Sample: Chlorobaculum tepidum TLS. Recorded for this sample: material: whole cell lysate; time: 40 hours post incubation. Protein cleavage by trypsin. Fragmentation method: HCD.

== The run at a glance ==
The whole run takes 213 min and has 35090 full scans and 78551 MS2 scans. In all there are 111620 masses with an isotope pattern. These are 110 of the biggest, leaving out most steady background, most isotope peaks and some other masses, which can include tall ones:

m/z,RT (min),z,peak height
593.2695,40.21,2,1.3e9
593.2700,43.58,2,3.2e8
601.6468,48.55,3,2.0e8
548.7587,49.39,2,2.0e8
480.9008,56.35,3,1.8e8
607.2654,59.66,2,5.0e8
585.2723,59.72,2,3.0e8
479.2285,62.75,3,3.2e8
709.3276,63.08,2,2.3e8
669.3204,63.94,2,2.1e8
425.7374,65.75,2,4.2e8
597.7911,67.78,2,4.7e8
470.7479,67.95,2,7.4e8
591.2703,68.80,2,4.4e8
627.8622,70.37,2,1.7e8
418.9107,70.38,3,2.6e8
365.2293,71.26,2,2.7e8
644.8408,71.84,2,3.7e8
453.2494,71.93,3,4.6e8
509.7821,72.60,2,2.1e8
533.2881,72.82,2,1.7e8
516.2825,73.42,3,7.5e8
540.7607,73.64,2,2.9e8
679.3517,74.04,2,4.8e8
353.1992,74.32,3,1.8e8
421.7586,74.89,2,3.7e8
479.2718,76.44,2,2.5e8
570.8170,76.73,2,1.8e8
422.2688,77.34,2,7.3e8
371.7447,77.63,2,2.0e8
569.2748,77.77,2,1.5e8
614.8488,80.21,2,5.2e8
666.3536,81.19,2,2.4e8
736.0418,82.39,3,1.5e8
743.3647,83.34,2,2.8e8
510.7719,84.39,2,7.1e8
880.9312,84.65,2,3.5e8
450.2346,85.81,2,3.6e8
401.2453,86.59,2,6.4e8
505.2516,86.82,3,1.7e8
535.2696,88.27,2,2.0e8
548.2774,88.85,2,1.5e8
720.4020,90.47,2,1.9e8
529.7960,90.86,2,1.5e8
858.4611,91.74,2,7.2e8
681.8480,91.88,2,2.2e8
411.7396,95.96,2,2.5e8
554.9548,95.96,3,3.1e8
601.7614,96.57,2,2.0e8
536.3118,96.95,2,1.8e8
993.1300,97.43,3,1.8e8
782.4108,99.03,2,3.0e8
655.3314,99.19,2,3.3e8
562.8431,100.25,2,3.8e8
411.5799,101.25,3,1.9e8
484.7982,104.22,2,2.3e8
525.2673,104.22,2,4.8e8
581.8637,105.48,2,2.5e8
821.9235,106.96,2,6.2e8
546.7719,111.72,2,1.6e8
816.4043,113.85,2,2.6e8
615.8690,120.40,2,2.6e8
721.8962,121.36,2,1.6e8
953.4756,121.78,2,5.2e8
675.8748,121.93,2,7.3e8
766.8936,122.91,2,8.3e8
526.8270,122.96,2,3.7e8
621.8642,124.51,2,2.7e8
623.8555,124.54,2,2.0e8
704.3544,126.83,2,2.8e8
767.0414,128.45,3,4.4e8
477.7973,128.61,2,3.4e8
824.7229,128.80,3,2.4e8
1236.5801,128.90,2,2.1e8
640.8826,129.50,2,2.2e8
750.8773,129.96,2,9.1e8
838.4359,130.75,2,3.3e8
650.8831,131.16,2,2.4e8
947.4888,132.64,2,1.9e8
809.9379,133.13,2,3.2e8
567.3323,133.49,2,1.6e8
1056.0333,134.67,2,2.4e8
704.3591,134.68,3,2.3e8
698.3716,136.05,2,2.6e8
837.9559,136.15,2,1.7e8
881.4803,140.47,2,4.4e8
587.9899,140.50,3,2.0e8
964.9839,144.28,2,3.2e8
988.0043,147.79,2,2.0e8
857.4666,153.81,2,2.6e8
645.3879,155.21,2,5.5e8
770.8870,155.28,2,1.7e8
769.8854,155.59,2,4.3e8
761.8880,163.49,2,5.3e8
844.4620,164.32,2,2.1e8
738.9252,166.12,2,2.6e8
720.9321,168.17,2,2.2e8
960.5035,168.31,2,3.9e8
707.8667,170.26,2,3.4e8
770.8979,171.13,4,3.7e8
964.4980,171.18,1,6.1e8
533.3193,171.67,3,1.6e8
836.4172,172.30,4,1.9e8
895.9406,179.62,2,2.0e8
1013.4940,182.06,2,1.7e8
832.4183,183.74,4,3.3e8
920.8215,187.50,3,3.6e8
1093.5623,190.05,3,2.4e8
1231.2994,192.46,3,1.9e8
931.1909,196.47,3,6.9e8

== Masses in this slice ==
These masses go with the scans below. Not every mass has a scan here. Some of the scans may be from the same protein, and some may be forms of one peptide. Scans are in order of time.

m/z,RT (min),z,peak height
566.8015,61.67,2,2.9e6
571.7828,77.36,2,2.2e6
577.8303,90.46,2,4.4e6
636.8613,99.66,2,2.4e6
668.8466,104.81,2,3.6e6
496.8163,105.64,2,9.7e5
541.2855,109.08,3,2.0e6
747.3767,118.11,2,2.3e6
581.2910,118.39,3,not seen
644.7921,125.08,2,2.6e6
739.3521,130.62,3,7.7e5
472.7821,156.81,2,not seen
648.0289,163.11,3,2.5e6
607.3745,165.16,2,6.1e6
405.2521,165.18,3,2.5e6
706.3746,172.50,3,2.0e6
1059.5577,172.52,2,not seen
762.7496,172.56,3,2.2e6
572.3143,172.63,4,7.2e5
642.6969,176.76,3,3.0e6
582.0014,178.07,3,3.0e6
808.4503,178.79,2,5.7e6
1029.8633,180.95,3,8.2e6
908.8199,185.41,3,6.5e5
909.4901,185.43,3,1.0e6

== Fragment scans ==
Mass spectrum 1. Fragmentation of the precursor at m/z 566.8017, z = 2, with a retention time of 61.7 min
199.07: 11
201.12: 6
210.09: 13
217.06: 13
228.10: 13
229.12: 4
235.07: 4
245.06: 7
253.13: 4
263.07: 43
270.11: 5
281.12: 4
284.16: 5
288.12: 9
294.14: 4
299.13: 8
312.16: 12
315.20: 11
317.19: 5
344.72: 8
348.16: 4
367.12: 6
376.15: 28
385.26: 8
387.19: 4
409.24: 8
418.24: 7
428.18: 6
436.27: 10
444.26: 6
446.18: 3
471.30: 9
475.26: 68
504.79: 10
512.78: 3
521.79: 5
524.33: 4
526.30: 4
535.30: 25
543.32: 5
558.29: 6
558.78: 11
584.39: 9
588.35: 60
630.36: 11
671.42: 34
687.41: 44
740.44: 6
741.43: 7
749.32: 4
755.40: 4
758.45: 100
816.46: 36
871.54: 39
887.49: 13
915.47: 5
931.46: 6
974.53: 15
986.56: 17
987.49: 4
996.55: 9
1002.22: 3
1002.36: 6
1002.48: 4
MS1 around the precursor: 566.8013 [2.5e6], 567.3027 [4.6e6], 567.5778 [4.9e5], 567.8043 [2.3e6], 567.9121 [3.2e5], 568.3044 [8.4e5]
Interpretation: GTSAEVLGTAAR
Confidence: 99%
Close rivals: nothing close
From: Heat-inducible transcription repressor HrcA (hrcA, Q8KCD6)
Assigned peaks: 228.10 = b3-H2O, 270.11 = SAE-H2O internal, 288.12 = SAE internal, 299.13 = b4-H2O, 317.19 = y3, 387.19 = SAEV internal, 418.24 = y4, 428.18 = b5-H2O, 446.18 = b5, 475.26 = y5, 558.29 = prec-NH3(2+), 588.35 = y6, 687.41 = y7, 816.46 = y8, 887.49 = y9, 974.53 = y10
Another precursor seems to contribute: M(ox)DLSSLRPAK (2+, m/z 567.30): 263.07 = b2, 315.20 = y3, 376.15 = b3, 471.30 = y4, 584.39 = y5, 671.42 = y6, 758.45 = y7, 871.54 = y8, 986.56 = y9, 987.49 = b9

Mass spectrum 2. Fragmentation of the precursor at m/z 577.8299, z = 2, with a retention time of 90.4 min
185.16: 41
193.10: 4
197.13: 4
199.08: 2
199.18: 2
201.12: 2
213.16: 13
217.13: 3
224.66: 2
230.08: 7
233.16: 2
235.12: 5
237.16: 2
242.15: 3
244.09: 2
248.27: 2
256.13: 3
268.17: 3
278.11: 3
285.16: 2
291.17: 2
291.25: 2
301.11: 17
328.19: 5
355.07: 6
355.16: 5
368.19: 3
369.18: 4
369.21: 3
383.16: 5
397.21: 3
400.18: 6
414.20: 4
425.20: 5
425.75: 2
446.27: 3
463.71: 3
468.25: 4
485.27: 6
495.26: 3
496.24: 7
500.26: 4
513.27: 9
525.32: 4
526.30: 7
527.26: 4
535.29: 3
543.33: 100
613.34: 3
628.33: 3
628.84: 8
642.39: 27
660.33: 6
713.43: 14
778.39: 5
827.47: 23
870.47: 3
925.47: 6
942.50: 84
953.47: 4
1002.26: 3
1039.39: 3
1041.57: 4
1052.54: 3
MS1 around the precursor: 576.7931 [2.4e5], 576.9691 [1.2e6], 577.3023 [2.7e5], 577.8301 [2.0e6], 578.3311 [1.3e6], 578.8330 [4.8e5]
Interpretation: LVDNAVPSALR
Confidence: 99%
Close rivals: nothing close
From: Heat-inducible transcription repressor HrcA (hrcA, Q8KCD6)
Assigned peaks: 185.16 = a2, 197.13 = VP internal, 213.16 = b2, 230.08 = DN internal, 256.13 = PSA internal, 268.17 = AVP internal, 285.16 = NAV internal, 301.11 = DNA internal, 328.19 = b3, 369.21 = PSAL internal, 400.18 = VDNA internal, 425.20 = b4-NH3, 446.27 = y4, 485.27 = a5, 495.26 = b5-H2O, 496.24 = b5-NH3, 513.27 = b5, 525.32 = y5-H2O, 526.30 = y5-NH3, 543.33 = y5, 642.39 = y6, 713.43 = y7, 827.47 = y8, 925.47 = y9-NH3, 942.50 = y9, 1041.57 = y10

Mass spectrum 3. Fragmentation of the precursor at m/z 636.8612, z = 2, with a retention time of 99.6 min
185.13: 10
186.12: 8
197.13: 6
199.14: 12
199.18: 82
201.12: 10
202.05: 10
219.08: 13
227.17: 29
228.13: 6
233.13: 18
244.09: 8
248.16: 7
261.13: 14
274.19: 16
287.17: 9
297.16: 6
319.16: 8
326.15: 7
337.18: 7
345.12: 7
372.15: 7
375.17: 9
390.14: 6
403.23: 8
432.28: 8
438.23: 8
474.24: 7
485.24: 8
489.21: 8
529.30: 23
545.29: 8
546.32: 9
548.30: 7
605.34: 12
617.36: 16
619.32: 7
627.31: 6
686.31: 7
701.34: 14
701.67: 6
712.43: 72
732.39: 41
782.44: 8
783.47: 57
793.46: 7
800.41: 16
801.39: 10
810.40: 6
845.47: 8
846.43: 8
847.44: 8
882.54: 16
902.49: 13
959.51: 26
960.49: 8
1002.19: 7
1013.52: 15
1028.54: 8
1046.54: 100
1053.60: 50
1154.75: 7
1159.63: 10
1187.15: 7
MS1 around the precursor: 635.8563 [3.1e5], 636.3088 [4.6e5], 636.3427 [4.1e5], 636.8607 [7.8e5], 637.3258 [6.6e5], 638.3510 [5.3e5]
Interpretation: ILSGGIDANALTK
Confidence: 99%
Close rivals: nothing close
From: Transcription termination factor Rho (rho, Q8KFQ8)
Assigned peaks: 199.18 = a2, 227.17 = b2, 228.13 = GGI internal, 248.16 = y2, 372.15 = DANA internal, 432.28 = y4, 529.30 = y5-NH3, 546.32 = y5, 617.36 = y6, 732.39 = y7, 845.47 = y8, 902.49 = y9, 959.51 = y10, 1028.54 = y11-H2O, 1046.54 = y11, 1159.63 = y12

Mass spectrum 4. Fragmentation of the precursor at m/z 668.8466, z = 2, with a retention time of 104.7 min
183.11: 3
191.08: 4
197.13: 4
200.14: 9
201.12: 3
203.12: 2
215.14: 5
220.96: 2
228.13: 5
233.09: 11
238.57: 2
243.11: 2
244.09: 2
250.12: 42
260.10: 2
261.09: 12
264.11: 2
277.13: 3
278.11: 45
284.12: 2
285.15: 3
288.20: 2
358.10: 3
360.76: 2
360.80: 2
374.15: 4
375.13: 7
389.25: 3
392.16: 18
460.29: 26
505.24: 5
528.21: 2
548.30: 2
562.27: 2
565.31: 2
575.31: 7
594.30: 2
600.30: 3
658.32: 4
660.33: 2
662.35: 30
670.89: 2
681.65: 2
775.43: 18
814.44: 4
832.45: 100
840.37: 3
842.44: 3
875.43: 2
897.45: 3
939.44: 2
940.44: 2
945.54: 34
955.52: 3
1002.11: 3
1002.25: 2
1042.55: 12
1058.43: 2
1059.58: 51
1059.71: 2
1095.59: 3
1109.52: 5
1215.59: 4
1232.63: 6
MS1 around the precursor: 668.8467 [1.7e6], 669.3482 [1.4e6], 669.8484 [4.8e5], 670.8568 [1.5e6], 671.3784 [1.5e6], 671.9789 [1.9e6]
Interpretation: NYNLGLSDATIR
Confidence: 99%
Close rivals: nothing close
From: Heat-inducible transcription repressor HrcA (hrcA, Q8KCD6)
Assigned peaks: 183.11 = LS-H2O internal, 197.13 = TI-H2O internal, 200.14 = NL-CO internal, 201.12 = LS internal, 215.14 = TI internal, 228.13 = NL internal, 250.12 = a2, 260.10 = b2-H2O, 261.09 = b2-NH3, 278.11 = b2, 285.15 = NLG internal, 288.20 = y2, 374.15 = b3-H2O, 375.13 = b3-NH3, 389.25 = y3, 392.16 = b3, 460.29 = y4, 505.24 = b4, 562.27 = b5, 575.31 = y5, 658.32 = b6-NH3, 660.33 = prec-NH3(2+), 662.35 = y6, 775.43 = y7, 814.44 = y8-H2O, 832.45 = y8, 945.54 = y9, 1042.55 = y10-NH3, 1059.58 = y10

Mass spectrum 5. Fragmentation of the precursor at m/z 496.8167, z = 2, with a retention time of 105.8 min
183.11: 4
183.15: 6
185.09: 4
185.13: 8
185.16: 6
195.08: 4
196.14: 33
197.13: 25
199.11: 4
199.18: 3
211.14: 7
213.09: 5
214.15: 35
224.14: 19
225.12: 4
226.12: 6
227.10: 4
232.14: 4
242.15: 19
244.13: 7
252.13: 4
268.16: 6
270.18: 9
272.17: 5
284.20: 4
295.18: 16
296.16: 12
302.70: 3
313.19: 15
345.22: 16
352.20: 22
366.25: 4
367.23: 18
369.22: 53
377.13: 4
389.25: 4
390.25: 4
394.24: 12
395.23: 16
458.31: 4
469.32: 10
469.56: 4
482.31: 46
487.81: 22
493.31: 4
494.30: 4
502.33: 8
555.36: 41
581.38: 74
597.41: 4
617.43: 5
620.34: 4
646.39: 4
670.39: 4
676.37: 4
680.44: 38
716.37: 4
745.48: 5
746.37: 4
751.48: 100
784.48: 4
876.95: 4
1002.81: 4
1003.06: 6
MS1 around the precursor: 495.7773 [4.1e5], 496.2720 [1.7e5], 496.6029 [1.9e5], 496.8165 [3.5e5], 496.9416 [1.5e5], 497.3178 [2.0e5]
Interpretation: QLAVVLPPR
Confidence: 99%
Close rivals: nothing close
From: Heat-inducible transcription repressor HrcA (hrcA, Q8KCD6)
Assigned peaks: 183.15 = LP-CO internal, 185.13 = LA internal, 211.14 = LP internal, 214.15 = a2, 224.14 = b2-H2O, 225.12 = b2-NH3, 242.15 = b2, 270.18 = AVV internal, 272.17 = y2, 284.20 = LAV internal, 295.18 = b3-H2O, 296.16 = b3-NH3, 313.19 = b3, 352.20 = y3-NH3, 369.22 = y3, 394.24 = b4-H2O, 395.23 = b4-NH3, 482.31 = y4, 487.81 = prec-H2O(2+), 493.31 = b5-H2O, 494.30 = b5-NH3, 581.38 = y5, 680.44 = y6, 751.48 = y7

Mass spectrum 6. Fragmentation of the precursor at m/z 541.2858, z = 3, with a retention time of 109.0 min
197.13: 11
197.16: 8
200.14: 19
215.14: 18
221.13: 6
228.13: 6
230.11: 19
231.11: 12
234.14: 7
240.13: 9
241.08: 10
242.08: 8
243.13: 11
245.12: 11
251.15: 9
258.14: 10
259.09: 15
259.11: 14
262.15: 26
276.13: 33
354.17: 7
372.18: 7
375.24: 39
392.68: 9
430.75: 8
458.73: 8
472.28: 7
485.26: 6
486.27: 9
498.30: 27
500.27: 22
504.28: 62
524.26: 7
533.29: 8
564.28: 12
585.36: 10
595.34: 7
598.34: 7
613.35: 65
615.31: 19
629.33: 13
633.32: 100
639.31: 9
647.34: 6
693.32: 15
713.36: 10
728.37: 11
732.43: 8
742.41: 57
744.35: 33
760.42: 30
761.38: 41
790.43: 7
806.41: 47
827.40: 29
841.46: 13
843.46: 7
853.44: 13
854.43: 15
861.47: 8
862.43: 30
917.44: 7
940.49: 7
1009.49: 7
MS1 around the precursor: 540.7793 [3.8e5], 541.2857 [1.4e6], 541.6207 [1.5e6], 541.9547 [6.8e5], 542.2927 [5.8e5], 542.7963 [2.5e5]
Interpretation: KEELLFTQEELSR
Confidence: 99%
Close rivals: nothing close
From: Transcription termination factor Rho (rho, Q8KFQ8)
Assigned peaks: 215.14 = EL-CO internal, 230.11 = TQ internal, 240.13 = b2-H2O, 241.08 = EE-H2O internal, 243.13 = EL internal, 245.12 = y2-NH3, 258.14 = b2, 259.09 = EE internal, 262.15 = y2, 375.24 = y3, 472.28 = a4, 485.26 = EELL internal, 486.27 = y4-H2O, 500.27 = b4, 504.28 = y4, 585.36 = a5, 595.34 = b5-H2O, 613.35 = b5, 615.31 = y5-H2O, 633.32 = y5, 732.43 = a6, 742.41 = b6-H2O, 744.35 = y6-NH3, 760.42 = b6, 761.38 = y6, 843.46 = b7-H2O, 861.47 = b7, 862.43 = y7, 1009.49 = y8

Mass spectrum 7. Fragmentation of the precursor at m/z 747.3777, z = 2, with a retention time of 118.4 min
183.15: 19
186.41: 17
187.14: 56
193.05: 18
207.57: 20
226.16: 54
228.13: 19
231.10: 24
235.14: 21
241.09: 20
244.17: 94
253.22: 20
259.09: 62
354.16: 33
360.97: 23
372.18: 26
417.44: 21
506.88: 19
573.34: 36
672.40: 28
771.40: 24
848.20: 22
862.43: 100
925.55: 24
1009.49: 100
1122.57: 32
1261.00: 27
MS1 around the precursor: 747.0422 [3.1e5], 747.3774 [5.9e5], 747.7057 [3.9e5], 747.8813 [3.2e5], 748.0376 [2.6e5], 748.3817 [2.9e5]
Relative to scan 6, this peptide measures about 128.09 Da lighter. Shared peaks include that scan's y7 and y8. Shifted by that mass: scan 6's b4 to 372.18 (b3 here).
Interpretation: EELLFTQEELSR
Confidence: 90%
Close rivals: nothing close
From: Transcription termination factor Rho (rho, Q8KFQ8)
Assigned peaks: 231.10 = a2, 259.09 = b2, 354.16 = b3-H2O, 372.18 = b3, 862.43 = y7, 1009.49 = y8, 1122.57 = y9

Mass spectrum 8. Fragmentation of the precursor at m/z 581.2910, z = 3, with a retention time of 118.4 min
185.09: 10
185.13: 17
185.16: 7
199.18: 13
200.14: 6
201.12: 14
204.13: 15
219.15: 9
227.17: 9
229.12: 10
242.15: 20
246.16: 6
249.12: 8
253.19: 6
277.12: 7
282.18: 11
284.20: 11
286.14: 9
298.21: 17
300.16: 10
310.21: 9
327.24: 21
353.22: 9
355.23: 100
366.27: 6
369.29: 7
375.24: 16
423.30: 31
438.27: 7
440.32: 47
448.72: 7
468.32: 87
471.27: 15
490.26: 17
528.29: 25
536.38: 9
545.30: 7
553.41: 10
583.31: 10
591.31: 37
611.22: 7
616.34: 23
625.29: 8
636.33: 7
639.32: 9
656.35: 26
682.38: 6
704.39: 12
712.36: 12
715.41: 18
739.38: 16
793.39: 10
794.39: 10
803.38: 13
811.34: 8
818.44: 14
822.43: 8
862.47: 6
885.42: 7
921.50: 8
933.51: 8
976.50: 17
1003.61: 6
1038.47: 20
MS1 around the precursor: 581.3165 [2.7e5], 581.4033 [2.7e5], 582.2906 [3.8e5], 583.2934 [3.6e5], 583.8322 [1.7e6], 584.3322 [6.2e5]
Interpretation: IGWDHDSINITDTVR
Confidence: 90%
Close rivals: nothing close
From: tRNA-dihydrouridine synthase (CT1929, Q8KB61)
Assigned peaks: 375.24 = y3, 490.26 = y4, 591.31 = y5, 704.39 = y6, 811.34 = b7, 818.44 = y7, 1038.47 = b9

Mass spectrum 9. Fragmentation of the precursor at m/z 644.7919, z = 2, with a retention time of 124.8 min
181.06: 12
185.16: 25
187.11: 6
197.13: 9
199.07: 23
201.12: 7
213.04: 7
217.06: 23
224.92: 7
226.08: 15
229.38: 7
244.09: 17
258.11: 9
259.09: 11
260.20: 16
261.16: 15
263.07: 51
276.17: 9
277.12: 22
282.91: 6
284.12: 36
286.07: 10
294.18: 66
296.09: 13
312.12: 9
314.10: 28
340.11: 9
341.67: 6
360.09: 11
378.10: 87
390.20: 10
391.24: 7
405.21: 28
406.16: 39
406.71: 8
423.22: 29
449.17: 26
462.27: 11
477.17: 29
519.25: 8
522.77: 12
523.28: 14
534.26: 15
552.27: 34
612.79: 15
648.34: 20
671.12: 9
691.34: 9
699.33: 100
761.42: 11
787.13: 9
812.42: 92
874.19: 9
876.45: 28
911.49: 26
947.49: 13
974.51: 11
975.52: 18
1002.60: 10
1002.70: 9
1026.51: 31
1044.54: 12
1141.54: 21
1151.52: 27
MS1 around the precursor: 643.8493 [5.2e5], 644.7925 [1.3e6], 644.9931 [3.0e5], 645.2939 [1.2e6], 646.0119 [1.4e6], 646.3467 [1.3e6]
Interpretation: M(ox)DDVIFEEFK
Confidence: 99%
Close rivals: nothing close
From: Transcription termination factor Rho (rho, Q8KFQ8)
Assigned peaks: 199.07 = b2-CH4SO, 259.09 = EE internal, 261.16 = IF internal, 263.07 = b2, 276.17 = y2-H2O, 277.12 = FE internal, 294.18 = y2, 314.10 = b3-CH4SO, 360.09 = b3-H2O, 378.10 = b3, 390.20 = IFE internal, 405.21 = y3-H2O, 406.16 = FEE internal, 406.71 = y6(2+), 423.22 = y3, 449.17 = a4, 477.17 = b4, 519.25 = IFEE internal, 534.26 = y4-H2O, 552.27 = y4, 612.79 = prec-CH4SO(2+), 699.33 = y5, 812.42 = y6, 911.49 = y7, 1026.51 = y8, 1141.54 = y9

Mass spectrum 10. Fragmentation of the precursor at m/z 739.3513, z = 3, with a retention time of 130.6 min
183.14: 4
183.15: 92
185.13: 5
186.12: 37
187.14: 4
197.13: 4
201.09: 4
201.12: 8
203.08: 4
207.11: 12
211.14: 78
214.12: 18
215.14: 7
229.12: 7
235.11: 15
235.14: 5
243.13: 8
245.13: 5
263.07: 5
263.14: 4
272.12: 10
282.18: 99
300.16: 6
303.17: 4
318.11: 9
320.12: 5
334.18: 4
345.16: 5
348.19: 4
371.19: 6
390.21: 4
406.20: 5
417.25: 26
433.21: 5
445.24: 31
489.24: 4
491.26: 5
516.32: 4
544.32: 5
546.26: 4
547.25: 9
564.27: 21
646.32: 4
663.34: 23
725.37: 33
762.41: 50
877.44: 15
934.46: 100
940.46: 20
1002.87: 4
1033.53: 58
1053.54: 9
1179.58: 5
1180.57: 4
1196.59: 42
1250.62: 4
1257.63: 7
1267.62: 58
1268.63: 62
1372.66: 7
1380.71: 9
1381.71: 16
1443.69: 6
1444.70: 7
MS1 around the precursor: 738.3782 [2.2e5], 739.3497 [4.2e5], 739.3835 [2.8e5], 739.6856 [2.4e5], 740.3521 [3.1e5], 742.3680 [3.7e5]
Interpretation: NVMADLEADGFISQPHTSAGR
Confidence: 90%
Close rivals: nothing close
From: Heat-inducible transcription repressor HrcA (hrcA, Q8KCD6)
Assigned peaks: 186.12 = a2, 214.12 = b2, 345.16 = b3, 390.21 = y4, 491.26 = y5, 725.37 = y7, 940.46 = y9, 1053.54 = y10, 1257.63 = y12, 1372.66 = y13, 1443.69 = y14, 1444.70 = y14 isotope

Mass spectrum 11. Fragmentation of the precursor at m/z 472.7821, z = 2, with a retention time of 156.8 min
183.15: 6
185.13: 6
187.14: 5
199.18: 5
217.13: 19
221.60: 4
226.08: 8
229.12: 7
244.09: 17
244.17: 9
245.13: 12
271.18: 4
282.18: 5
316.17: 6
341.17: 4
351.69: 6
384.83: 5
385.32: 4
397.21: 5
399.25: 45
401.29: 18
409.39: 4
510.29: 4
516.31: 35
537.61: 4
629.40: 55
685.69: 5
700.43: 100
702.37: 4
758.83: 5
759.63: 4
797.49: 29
Interpretation: FPAIDILR
Confidence: 99%
Close rivals: nothing close
From: Transcription termination factor Rho (rho, Q8KFQ8)
Assigned peaks: 185.13 = AI internal, 217.13 = a2, 229.12 = ID internal, 245.13 = b2, 271.18 = y2-NH3, 282.18 = PAI internal, 316.17 = b3, 397.21 = PAID internal, 399.25 = y7(2+), 401.29 = y3, 510.29 = PAIDI internal, 516.31 = y4, 629.40 = y5, 700.43 = y6, 797.49 = y7

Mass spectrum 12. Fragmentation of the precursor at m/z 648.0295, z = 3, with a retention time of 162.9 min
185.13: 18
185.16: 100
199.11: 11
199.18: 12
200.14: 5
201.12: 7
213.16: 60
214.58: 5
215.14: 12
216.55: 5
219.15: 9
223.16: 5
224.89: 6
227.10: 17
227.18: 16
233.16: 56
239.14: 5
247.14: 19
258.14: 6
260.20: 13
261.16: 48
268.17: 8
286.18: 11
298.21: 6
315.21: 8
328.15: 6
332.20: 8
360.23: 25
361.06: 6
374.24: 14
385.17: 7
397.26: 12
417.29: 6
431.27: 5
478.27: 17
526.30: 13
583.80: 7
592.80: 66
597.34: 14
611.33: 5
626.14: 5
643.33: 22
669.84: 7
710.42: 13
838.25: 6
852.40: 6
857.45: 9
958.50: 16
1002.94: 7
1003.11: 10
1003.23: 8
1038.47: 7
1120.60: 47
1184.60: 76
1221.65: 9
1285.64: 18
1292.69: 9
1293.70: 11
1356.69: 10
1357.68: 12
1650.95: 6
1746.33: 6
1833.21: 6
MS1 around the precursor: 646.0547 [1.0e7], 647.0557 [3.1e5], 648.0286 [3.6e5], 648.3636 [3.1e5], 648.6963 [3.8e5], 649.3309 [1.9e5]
Interpretation: IVFLLATPETM(ox)LAEHLK
Confidence: 99%
Close rivals: nothing close
From: PTS system, IIA component (CT0235, Q8KFT7)
Assigned peaks: 185.13 = LA internal, 185.16 = a2, 199.11 = TP internal, 199.18 = LL-CO internal, 213.16 = b2, 219.15 = VF-CO internal, 227.10 = PE internal, 227.18 = LL internal, 233.16 = FL-CO internal, 247.14 = VF internal, 260.20 = y2, 261.16 = FL internal, 268.17 = LAT-H2O internal, 286.18 = LAT internal, 298.21 = LLA internal, 328.15 = TPE internal, 360.23 = b3, 374.24 = FLL internal, 397.26 = y3, 526.30 = y4, 583.80 = y10-H2O(2+), 592.80 = y10(2+), 597.34 = y5, 611.33 = y11-CH4SO(2+), 643.33 = y11(2+), 669.84 = y12-H2O(2+), 710.42 = y6, 857.45 = y7, 958.50 = y8, 1120.60 = y10-CH4SO, 1184.60 = y10, 1221.65 = y11-CH4SO, 1285.64 = y11, 1292.69 = y12-CH4SO, 1356.69 = y12, 1357.68 = y12 isotope

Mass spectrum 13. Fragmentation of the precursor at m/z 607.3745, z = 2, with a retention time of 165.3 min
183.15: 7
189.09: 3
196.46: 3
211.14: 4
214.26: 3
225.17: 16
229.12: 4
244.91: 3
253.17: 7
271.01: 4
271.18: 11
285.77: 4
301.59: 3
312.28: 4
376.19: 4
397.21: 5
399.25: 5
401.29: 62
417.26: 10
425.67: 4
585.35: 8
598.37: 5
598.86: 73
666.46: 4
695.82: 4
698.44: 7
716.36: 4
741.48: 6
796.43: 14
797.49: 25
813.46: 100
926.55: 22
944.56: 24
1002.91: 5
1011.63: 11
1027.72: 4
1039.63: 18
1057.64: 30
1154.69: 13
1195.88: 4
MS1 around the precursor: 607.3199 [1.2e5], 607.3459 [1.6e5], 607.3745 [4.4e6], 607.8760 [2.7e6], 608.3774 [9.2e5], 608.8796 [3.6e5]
Against scan 11, the neutral mass is about 269.18 Da heavier. Recurring here: scan 11's y3, y7 and y7(2+). Shifted by that mass: scan 11's b3 to 585.35 (b5 here).
Interpretation: RIFPAIDILR
Confidence: 99%
Close rivals: nothing close
From: Transcription termination factor Rho (rho, Q8KFQ8)
Assigned peaks: 229.12 = ID internal, 253.17 = b2-NH3, 271.18 = y2-NH3, 397.21 = PAID internal, 399.25 = y7(2+), 401.29 = y3, 417.26 = b3, 585.35 = b5, 598.37 = prec-H2O(2+), 598.86 = prec-NH3(2+), 698.44 = b6, 796.43 = b7-NH3, 797.49 = y7, 813.46 = b7, 926.55 = b8, 944.56 = y8, 1011.63 = a9, 1039.63 = b9, 1057.64 = y9

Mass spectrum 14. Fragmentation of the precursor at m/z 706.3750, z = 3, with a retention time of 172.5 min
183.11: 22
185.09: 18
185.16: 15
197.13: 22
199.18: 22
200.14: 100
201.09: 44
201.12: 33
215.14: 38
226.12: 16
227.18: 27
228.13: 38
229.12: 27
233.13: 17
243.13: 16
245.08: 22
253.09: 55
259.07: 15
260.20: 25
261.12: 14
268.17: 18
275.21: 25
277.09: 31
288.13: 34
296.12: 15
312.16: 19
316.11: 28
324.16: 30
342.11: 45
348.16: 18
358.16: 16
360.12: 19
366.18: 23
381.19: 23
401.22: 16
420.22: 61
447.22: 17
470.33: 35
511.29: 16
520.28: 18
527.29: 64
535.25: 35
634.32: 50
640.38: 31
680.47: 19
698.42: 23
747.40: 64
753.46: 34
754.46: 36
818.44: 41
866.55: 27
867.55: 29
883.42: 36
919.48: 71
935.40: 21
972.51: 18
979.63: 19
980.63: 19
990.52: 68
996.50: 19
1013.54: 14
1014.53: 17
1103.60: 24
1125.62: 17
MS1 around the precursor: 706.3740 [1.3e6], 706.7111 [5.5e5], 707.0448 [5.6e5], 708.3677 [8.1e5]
Interpretation: NIEEGGSLTIIATALVDTGSR
Confidence: 90%
Close rivals: nothing close
From: Transcription termination factor Rho (rho, Q8KFQ8)
Assigned peaks: 200.14 = a2, 228.13 = b2, 316.11 = EEG internal, 420.22 = y4, 535.25 = y5, 634.32 = y6, 747.40 = y7, 818.44 = y8, 883.42 = b9-H2O, 919.48 = y9, 972.51 = y10-H2O, 990.52 = y10, 996.50 = b10-H2O, 1103.60 = y11

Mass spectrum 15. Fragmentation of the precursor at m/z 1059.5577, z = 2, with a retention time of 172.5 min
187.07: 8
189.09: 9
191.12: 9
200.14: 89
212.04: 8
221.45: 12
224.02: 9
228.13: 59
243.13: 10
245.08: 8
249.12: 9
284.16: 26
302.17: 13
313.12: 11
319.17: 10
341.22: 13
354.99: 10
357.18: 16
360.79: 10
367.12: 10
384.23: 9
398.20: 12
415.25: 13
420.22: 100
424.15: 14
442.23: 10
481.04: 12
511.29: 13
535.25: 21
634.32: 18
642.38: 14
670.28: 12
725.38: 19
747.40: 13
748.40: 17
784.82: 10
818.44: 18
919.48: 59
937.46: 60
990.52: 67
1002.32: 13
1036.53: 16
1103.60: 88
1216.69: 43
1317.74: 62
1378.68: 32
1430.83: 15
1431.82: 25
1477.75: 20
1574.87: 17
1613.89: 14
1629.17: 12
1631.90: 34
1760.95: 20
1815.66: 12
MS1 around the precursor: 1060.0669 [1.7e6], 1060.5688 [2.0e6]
Interpretation: NIEEGGSLTIIATALVDTGSR isolated at M+1
Confidence: 99%
Close rivals: nothing close
From: Transcription termination factor Rho (rho, Q8KFQ8)
Assigned peaks: 187.07 = EG internal, 200.14 = a2, 228.13 = b2, 243.13 = IE internal, 284.16 = SLT-H2O internal, 302.17 = SLT internal, 319.17 = y3, 357.18 = b3, 415.25 = SLTI internal, 420.22 = y4, 535.25 = y5, 634.32 = y6, 747.40 = y7, 748.40 = y7 isotope, 818.44 = y8, 919.48 = y9, 990.52 = y10, 1103.60 = y11, 1216.69 = y12, 1317.74 = y13, 1430.83 = y14, 1431.82 = y14 isotope, 1574.87 = y16, 1613.89 = y17-H2O, 1631.90 = y17, 1760.95 = y18

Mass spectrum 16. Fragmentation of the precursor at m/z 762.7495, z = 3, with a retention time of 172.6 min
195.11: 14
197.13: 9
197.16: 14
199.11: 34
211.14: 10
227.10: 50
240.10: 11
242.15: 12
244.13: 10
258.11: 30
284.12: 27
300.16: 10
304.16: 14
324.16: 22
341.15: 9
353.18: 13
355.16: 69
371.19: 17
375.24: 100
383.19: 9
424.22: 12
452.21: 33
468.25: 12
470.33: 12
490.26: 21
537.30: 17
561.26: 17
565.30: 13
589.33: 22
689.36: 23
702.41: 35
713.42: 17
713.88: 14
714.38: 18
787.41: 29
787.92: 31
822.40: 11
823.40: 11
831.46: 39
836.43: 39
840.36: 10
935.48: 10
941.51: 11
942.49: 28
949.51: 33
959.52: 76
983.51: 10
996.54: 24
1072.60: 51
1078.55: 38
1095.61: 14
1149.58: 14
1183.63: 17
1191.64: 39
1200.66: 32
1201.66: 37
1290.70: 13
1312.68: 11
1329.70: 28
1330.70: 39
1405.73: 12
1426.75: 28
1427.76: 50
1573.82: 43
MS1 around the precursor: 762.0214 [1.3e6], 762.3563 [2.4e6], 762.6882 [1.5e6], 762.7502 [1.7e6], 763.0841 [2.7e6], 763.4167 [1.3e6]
Interpretation: KLIDAATPADVLELFKQEER
Confidence: 99%
Close rivals: nothing close
From: PTS system, IIA component (CT0235, Q8KFT7)
Assigned peaks: 244.13 = AAT internal, 258.11 = DAA internal, 284.12 = PAD internal, 300.16 = IDA internal, 304.16 = y2, 371.19 = IDAA internal, 383.19 = PADV internal, 490.26 = b10-NH3(2+), 561.26 = y4, 689.36 = y5, 713.42 = b7, 787.41 = y13(2+), 787.92 = y13(2+) isotope, 836.43 = y6, 949.51 = y7, 996.54 = b10, 1078.55 = y8, 1095.61 = b11, 1191.64 = y9, 1290.70 = y10, 1405.73 = y11, 1573.82 = y13

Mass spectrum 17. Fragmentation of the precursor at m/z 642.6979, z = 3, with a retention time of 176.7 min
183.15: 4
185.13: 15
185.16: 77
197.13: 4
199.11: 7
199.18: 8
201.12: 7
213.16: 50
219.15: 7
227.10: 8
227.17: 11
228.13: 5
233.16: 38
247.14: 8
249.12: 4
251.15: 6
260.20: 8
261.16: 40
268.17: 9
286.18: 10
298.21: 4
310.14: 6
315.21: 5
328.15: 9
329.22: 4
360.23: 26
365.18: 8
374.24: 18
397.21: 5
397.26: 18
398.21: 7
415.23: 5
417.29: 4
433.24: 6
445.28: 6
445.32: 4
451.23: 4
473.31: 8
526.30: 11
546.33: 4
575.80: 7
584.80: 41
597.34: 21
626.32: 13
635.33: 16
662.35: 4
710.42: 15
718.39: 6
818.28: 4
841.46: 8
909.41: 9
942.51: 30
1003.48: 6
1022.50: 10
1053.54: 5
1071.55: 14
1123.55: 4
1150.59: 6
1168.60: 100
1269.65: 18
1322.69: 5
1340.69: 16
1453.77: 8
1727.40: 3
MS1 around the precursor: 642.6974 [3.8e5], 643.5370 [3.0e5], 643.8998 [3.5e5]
Against scan 12, the neutral mass is about 15.99 Da lighter. Shared peaks include that scan's b2, b3, y2, y3, y4, y5 and y6. Moved by the same mass, divided by the ion's charge: that scan's y7 to 841.46, y8 to 942.51, y10 to 1168.60, y10(2+) to 584.80, y11 to 1269.65.
Interpretation: IVFLLATPETMLAEHLK
Confidence: 99%
Close rivals: nothing close
From: PTS system, IIA component (CT0235, Q8KFT7)
Assigned peaks: 185.13 = LA internal, 185.16 = a2, 199.11 = TP internal, 199.18 = LL-CO internal, 213.16 = b2, 219.15 = VF-CO internal, 227.10 = PE internal, 227.17 = LL internal, 233.16 = FL-CO internal, 247.14 = VF internal, 251.15 = HL internal, 260.20 = y2, 261.16 = FL internal, 268.17 = LAT-H2O internal, 286.18 = LAT internal, 298.21 = LLA internal, 310.14 = TPE-H2O internal, 328.15 = TPE internal, 360.23 = b3, 374.24 = FLL internal, 397.26 = y3, 445.28 = FLLA internal, 445.32 = a4, 451.23 = LAEH internal, 473.31 = b4, 526.30 = y4, 575.80 = y10-H2O(2+), 584.80 = y10(2+), 597.34 = y5, 626.32 = y11-H2O(2+), 635.33 = y11(2+), 710.42 = y6, 718.39 = y13-H2O(2+), 841.46 = y7, 942.51 = y8, 1053.54 = y9-H2O, 1071.55 = y9, 1150.59 = y10-H2O, 1168.60 = y10, 1269.65 = y11, 1322.69 = y12-H2O, 1340.69 = y12, 1453.77 = y13

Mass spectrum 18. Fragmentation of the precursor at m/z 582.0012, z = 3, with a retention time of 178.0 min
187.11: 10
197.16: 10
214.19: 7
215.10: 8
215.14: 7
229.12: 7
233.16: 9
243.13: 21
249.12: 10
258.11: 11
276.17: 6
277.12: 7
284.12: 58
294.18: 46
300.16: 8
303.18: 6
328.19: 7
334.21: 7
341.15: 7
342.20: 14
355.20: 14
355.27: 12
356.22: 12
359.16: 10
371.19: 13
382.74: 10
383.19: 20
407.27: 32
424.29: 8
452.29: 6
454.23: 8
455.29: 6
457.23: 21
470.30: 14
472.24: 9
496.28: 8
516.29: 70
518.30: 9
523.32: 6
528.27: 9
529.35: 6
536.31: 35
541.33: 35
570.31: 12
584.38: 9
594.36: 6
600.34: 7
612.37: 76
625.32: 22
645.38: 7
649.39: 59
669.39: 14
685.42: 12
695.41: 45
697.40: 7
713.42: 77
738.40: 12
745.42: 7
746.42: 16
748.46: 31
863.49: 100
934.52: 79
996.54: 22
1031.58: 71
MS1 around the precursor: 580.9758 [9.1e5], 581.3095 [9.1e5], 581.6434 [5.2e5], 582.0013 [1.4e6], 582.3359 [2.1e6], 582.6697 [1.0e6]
Against scan 16, the neutral mass is about 542.24 Da lighter. The peaks in common include that scan's b7 and b10. Moved by the same mass: that scan's y6 to 294.18 (y2 here), y7 to 407.27 (y3 here), y8 to 536.31 (y4 here), y9 to 649.39 (y5 here), y10 to 748.46 (y6 here).
Interpretation: KLIDAATPADVLELFK
Confidence: 99%
Close rivals: nothing close
From: PTS system, IIA component (CT0235, Q8KFT7)
Assigned peaks: 187.11 = DV-CO internal, 214.19 = a2, 215.10 = DV internal, 215.14 = LE-CO internal, 229.12 = ID internal, 243.13 = LE internal, 258.11 = DAA internal, 276.17 = y2-H2O, 284.12 = PAD internal, 294.18 = y2, 300.16 = IDA internal, 328.19 = DVL internal, 342.20 = LID internal, 355.27 = b3, 356.22 = LEL internal, 359.16 = DAAT internal, 371.19 = IDAA internal, 383.19 = PADV internal, 407.27 = y3, 452.29 = b4-H2O, 455.29 = VLEL internal, 457.23 = DVLE internal, 470.30 = b4, 496.28 = PADVL internal, 516.29 = y9(2+), 518.30 = y4-H2O, 523.32 = b5-H2O, 536.31 = y4, 541.33 = b5, 584.38 = a6, 594.36 = b6-H2O, 612.37 = b6, 625.32 = PADVLE internal, 649.39 = y5, 685.42 = a7, 695.41 = b7-H2O, 713.42 = b7, 748.46 = y6, 863.49 = y7, 934.52 = y8, 996.54 = b10, 1031.58 = y9

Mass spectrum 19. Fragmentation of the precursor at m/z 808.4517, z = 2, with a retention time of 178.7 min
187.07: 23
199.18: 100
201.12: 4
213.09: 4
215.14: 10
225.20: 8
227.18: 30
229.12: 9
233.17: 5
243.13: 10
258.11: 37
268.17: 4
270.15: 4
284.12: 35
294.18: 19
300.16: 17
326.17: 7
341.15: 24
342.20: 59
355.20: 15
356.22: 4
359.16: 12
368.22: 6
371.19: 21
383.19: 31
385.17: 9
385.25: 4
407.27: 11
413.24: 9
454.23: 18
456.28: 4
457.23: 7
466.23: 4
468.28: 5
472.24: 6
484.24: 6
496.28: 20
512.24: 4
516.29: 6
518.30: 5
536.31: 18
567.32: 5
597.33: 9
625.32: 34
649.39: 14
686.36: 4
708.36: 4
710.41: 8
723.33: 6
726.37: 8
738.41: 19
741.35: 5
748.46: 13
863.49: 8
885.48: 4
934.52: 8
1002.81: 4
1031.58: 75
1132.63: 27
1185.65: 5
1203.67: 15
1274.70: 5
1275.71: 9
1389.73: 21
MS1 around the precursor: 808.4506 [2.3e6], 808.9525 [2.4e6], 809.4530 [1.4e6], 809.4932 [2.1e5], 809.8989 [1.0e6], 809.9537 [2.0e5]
Relative to scan 18, this peptide measures about 128.09 Da lighter. Shared peaks include scan 18's y3, y4, y5, y6, y7, y8, y9 and y9(2+). Moved by the same mass: scan 18's b3 to 227.18 (b2 here), b4 to 342.20 (b3 here), b5 to 413.24 (b4 here).
Interpretation: LIDAATPADVLELFK
Confidence: 99%
Close rivals: nothing close
From: PTS system, IIA component (CT0235, Q8KFT7)
Assigned peaks: 187.07 = DA internal, 199.18 = a2, 201.12 = ID-CO internal, 215.14 = LE-CO internal, 227.18 = b2, 229.12 = ID internal, 243.13 = LE internal, 258.11 = DAA internal, 270.15 = ATP internal, 284.12 = PAD internal, 294.18 = y2, 300.16 = IDA internal, 342.20 = b3, 356.22 = LEL internal, 359.16 = DAAT internal, 371.19 = IDAA internal, 383.19 = PADV internal, 385.17 = TPAD internal, 385.25 = a4, 407.27 = y3, 413.24 = b4, 457.23 = DVLE internal, 496.28 = PADVL internal, 516.29 = y9(2+), 518.30 = y4-H2O, 536.31 = y4, 567.32 = b6-H2O, 625.32 = PADVLE internal, 649.39 = y5, 686.36 = y13-H2O(2+), 748.46 = y6, 863.49 = y7, 934.52 = y8, 1031.58 = y9, 1132.63 = y10, 1185.65 = y11-H2O, 1203.67 = y11, 1274.70 = y12, 1389.73 = y13

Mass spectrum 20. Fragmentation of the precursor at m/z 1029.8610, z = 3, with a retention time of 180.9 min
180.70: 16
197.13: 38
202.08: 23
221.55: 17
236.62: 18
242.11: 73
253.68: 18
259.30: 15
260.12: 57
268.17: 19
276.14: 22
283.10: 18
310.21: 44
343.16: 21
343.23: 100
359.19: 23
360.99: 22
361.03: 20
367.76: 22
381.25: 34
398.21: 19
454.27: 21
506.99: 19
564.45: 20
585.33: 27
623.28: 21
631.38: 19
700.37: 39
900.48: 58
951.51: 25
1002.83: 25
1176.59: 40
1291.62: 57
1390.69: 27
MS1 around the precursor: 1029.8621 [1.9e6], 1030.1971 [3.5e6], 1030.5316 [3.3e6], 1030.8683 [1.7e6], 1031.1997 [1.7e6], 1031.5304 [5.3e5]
Interpretation: TSAVTEPVLALATLSNEVDFESIDNQPVK
Confidence: 90%
Close rivals: nothing close
From: PTS system, IIA component (CT0235, Q8KFT7)
Assigned peaks: 197.13 = PV internal, 202.08 = SN internal, 242.11 = b3-H2O, 260.12 = b3, 310.21 = PVL internal, 343.16 = NEV internal, 343.23 = y3, 359.19 = b4, 381.25 = PVLA internal, 454.27 = y4-NH3, 585.33 = y5, 700.37 = y6, 900.48 = y8, 951.51 = b10-H2O, 1176.59 = y10, 1291.62 = y11, 1390.69 = y12

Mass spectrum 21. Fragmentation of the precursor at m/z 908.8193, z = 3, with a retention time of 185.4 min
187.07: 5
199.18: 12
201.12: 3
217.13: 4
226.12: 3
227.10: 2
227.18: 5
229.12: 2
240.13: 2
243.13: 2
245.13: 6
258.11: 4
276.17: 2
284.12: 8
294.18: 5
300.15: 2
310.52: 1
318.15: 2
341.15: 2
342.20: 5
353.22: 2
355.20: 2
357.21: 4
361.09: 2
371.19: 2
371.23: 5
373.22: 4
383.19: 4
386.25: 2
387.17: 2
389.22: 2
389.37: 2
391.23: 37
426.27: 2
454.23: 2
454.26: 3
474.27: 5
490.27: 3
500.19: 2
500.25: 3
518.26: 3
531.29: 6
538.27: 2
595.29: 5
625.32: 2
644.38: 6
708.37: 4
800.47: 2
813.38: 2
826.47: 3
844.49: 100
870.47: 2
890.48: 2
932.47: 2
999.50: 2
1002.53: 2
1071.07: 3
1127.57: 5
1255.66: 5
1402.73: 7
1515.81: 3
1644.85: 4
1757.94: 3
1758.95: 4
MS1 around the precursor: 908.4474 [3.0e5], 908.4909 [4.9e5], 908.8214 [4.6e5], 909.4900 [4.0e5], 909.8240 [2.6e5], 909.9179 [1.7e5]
Compared with scan 19, the neutral mass is about 1108.55 Da heavier. Recurring here: that scan's b2 and b3. Moved by the same mass: that scan's y2 to 1402.73 (y11 here), y3 to 1515.81 (y12 here), y4 to 1644.85 (y13 here), y5 to 1757.94 (y14 here).
Interpretation: LIDAATPADVLELFKQEERDLPQI
Confidence: 90%
Close rivals: nothing close
From: PTS system, IIA component (CT0235, Q8KFT7)
Assigned peaks: 199.18 = a2, 227.18 = b2, 243.13 = y2-NH3, 342.20 = b3, 357.21 = y3, 500.25 = y8(2+), 870.47 = y7, 999.50 = y8, 1127.57 = y9, 1255.66 = y10, 1402.73 = y11, 1515.81 = y12, 1644.85 = y13, 1757.94 = y14, 1758.95 = y14 isotope

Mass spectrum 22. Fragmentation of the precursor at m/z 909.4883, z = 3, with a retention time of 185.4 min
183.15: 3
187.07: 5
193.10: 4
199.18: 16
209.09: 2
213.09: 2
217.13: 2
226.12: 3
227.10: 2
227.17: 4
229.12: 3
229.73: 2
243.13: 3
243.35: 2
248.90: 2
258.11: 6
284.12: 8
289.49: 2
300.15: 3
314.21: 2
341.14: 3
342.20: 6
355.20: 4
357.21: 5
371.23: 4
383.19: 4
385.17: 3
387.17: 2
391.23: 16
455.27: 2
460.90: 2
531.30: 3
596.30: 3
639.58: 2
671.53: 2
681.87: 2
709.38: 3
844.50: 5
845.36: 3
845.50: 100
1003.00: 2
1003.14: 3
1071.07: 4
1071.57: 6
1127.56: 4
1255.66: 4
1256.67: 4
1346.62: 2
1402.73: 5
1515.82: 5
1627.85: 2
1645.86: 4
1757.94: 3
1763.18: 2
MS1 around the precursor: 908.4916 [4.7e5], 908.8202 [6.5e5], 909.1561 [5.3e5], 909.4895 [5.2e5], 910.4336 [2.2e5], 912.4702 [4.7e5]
Interpretation: LIDAATPADVLELFKQEERDLPQI isolated at M+2
Confidence: 90%
Close rivals: nothing close
From: PTS system, IIA component (CT0235, Q8KFT7)
Assigned peaks: 199.18 = a2, 227.17 = b2, 243.13 = y2-NH3, 314.21 = a3, 342.20 = b3, 357.21 = y3, 1127.56 = y9, 1255.66 = y10, 1256.67 = y10 isotope, 1402.73 = y11, 1515.82 = y12, 1757.94 = y14

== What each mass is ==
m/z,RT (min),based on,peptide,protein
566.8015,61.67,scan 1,GTSAEVLGTAAR,hrcA
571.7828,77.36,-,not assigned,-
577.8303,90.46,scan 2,LVDNAVPSALR,hrcA
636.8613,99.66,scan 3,ILSGGIDANALTK,rho
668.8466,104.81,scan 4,NYNLGLSDATIR,hrcA
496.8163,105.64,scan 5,QLAVVLPPR,hrcA
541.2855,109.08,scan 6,KEELLFTQEELSR,rho
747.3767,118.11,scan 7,EELLFTQEELSR,rho
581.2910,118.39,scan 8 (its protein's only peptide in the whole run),IGWDHDSINITDTVR,tRNA-dihydrouridine synthase (Q8KB61) (rests on one peptide)
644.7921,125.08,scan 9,M(ox)DDVIFEEFK,rho
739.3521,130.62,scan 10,NVMADLEADGFISQPHTSAGR,hrcA
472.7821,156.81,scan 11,FPAIDILR,rho
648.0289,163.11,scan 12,IVFLLATPETM(ox)LAEHLK,"PTS system, IIA component (Q8KFT7)"
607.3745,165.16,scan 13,RIFPAIDILR,rho
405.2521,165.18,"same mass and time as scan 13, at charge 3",RIFPAIDILR,rho
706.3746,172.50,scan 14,NIEEGGSLTIIATALVDTGSR,rho
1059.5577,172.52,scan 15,NIEEGGSLTIIATALVDTGSR isolated at M+1,rho
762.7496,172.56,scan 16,KLIDAATPADVLELFKQEER,"PTS system, IIA component (Q8KFT7)"
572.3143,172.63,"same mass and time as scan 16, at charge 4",KLIDAATPADVLELFKQEER,"PTS system, IIA component (Q8KFT7)"
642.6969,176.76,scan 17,IVFLLATPETMLAEHLK,"PTS system, IIA component (Q8KFT7)"
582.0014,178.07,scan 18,KLIDAATPADVLELFK,"PTS system, IIA component (Q8KFT7)"
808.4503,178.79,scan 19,LIDAATPADVLELFK,"PTS system, IIA component (Q8KFT7)"
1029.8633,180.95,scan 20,TSAVTEPVLALATLSNEVDFESIDNQPVK,"PTS system, IIA component (Q8KFT7)"
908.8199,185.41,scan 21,LIDAATPADVLELFKQEERDLPQI,"PTS system, IIA component (Q8KFT7)"
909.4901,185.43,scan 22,LIDAATPADVLELFKQEERDLPQI isolated at M+2,"PTS system, IIA component (Q8KFT7)"

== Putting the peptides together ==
- Scans 1, 2, 4, 5 and 10: 5 peptides of Heat-inducible transcription repressor HrcA (hrcA, Q8KCD6). These scans cover residues 36-68, 109-120, 128-136 and 275-285 of its 356 residues.
- Scans 3, 6, 7, 9, 11, 13, 14 and 15: 7 peptides of Transcription termination factor Rho (rho, Q8KFQ8). These scans cover residues 295-307, 317-347, 364-373 and 378-390 of its 429 residues.
- Scans 12, 16, 17, 18, 19, 20, 21 and 22: 6 peptides of PTS system, IIA component (CT0235, Q8KFT7). These scans cover residues 81-126 and 143-167 of its 167 residues.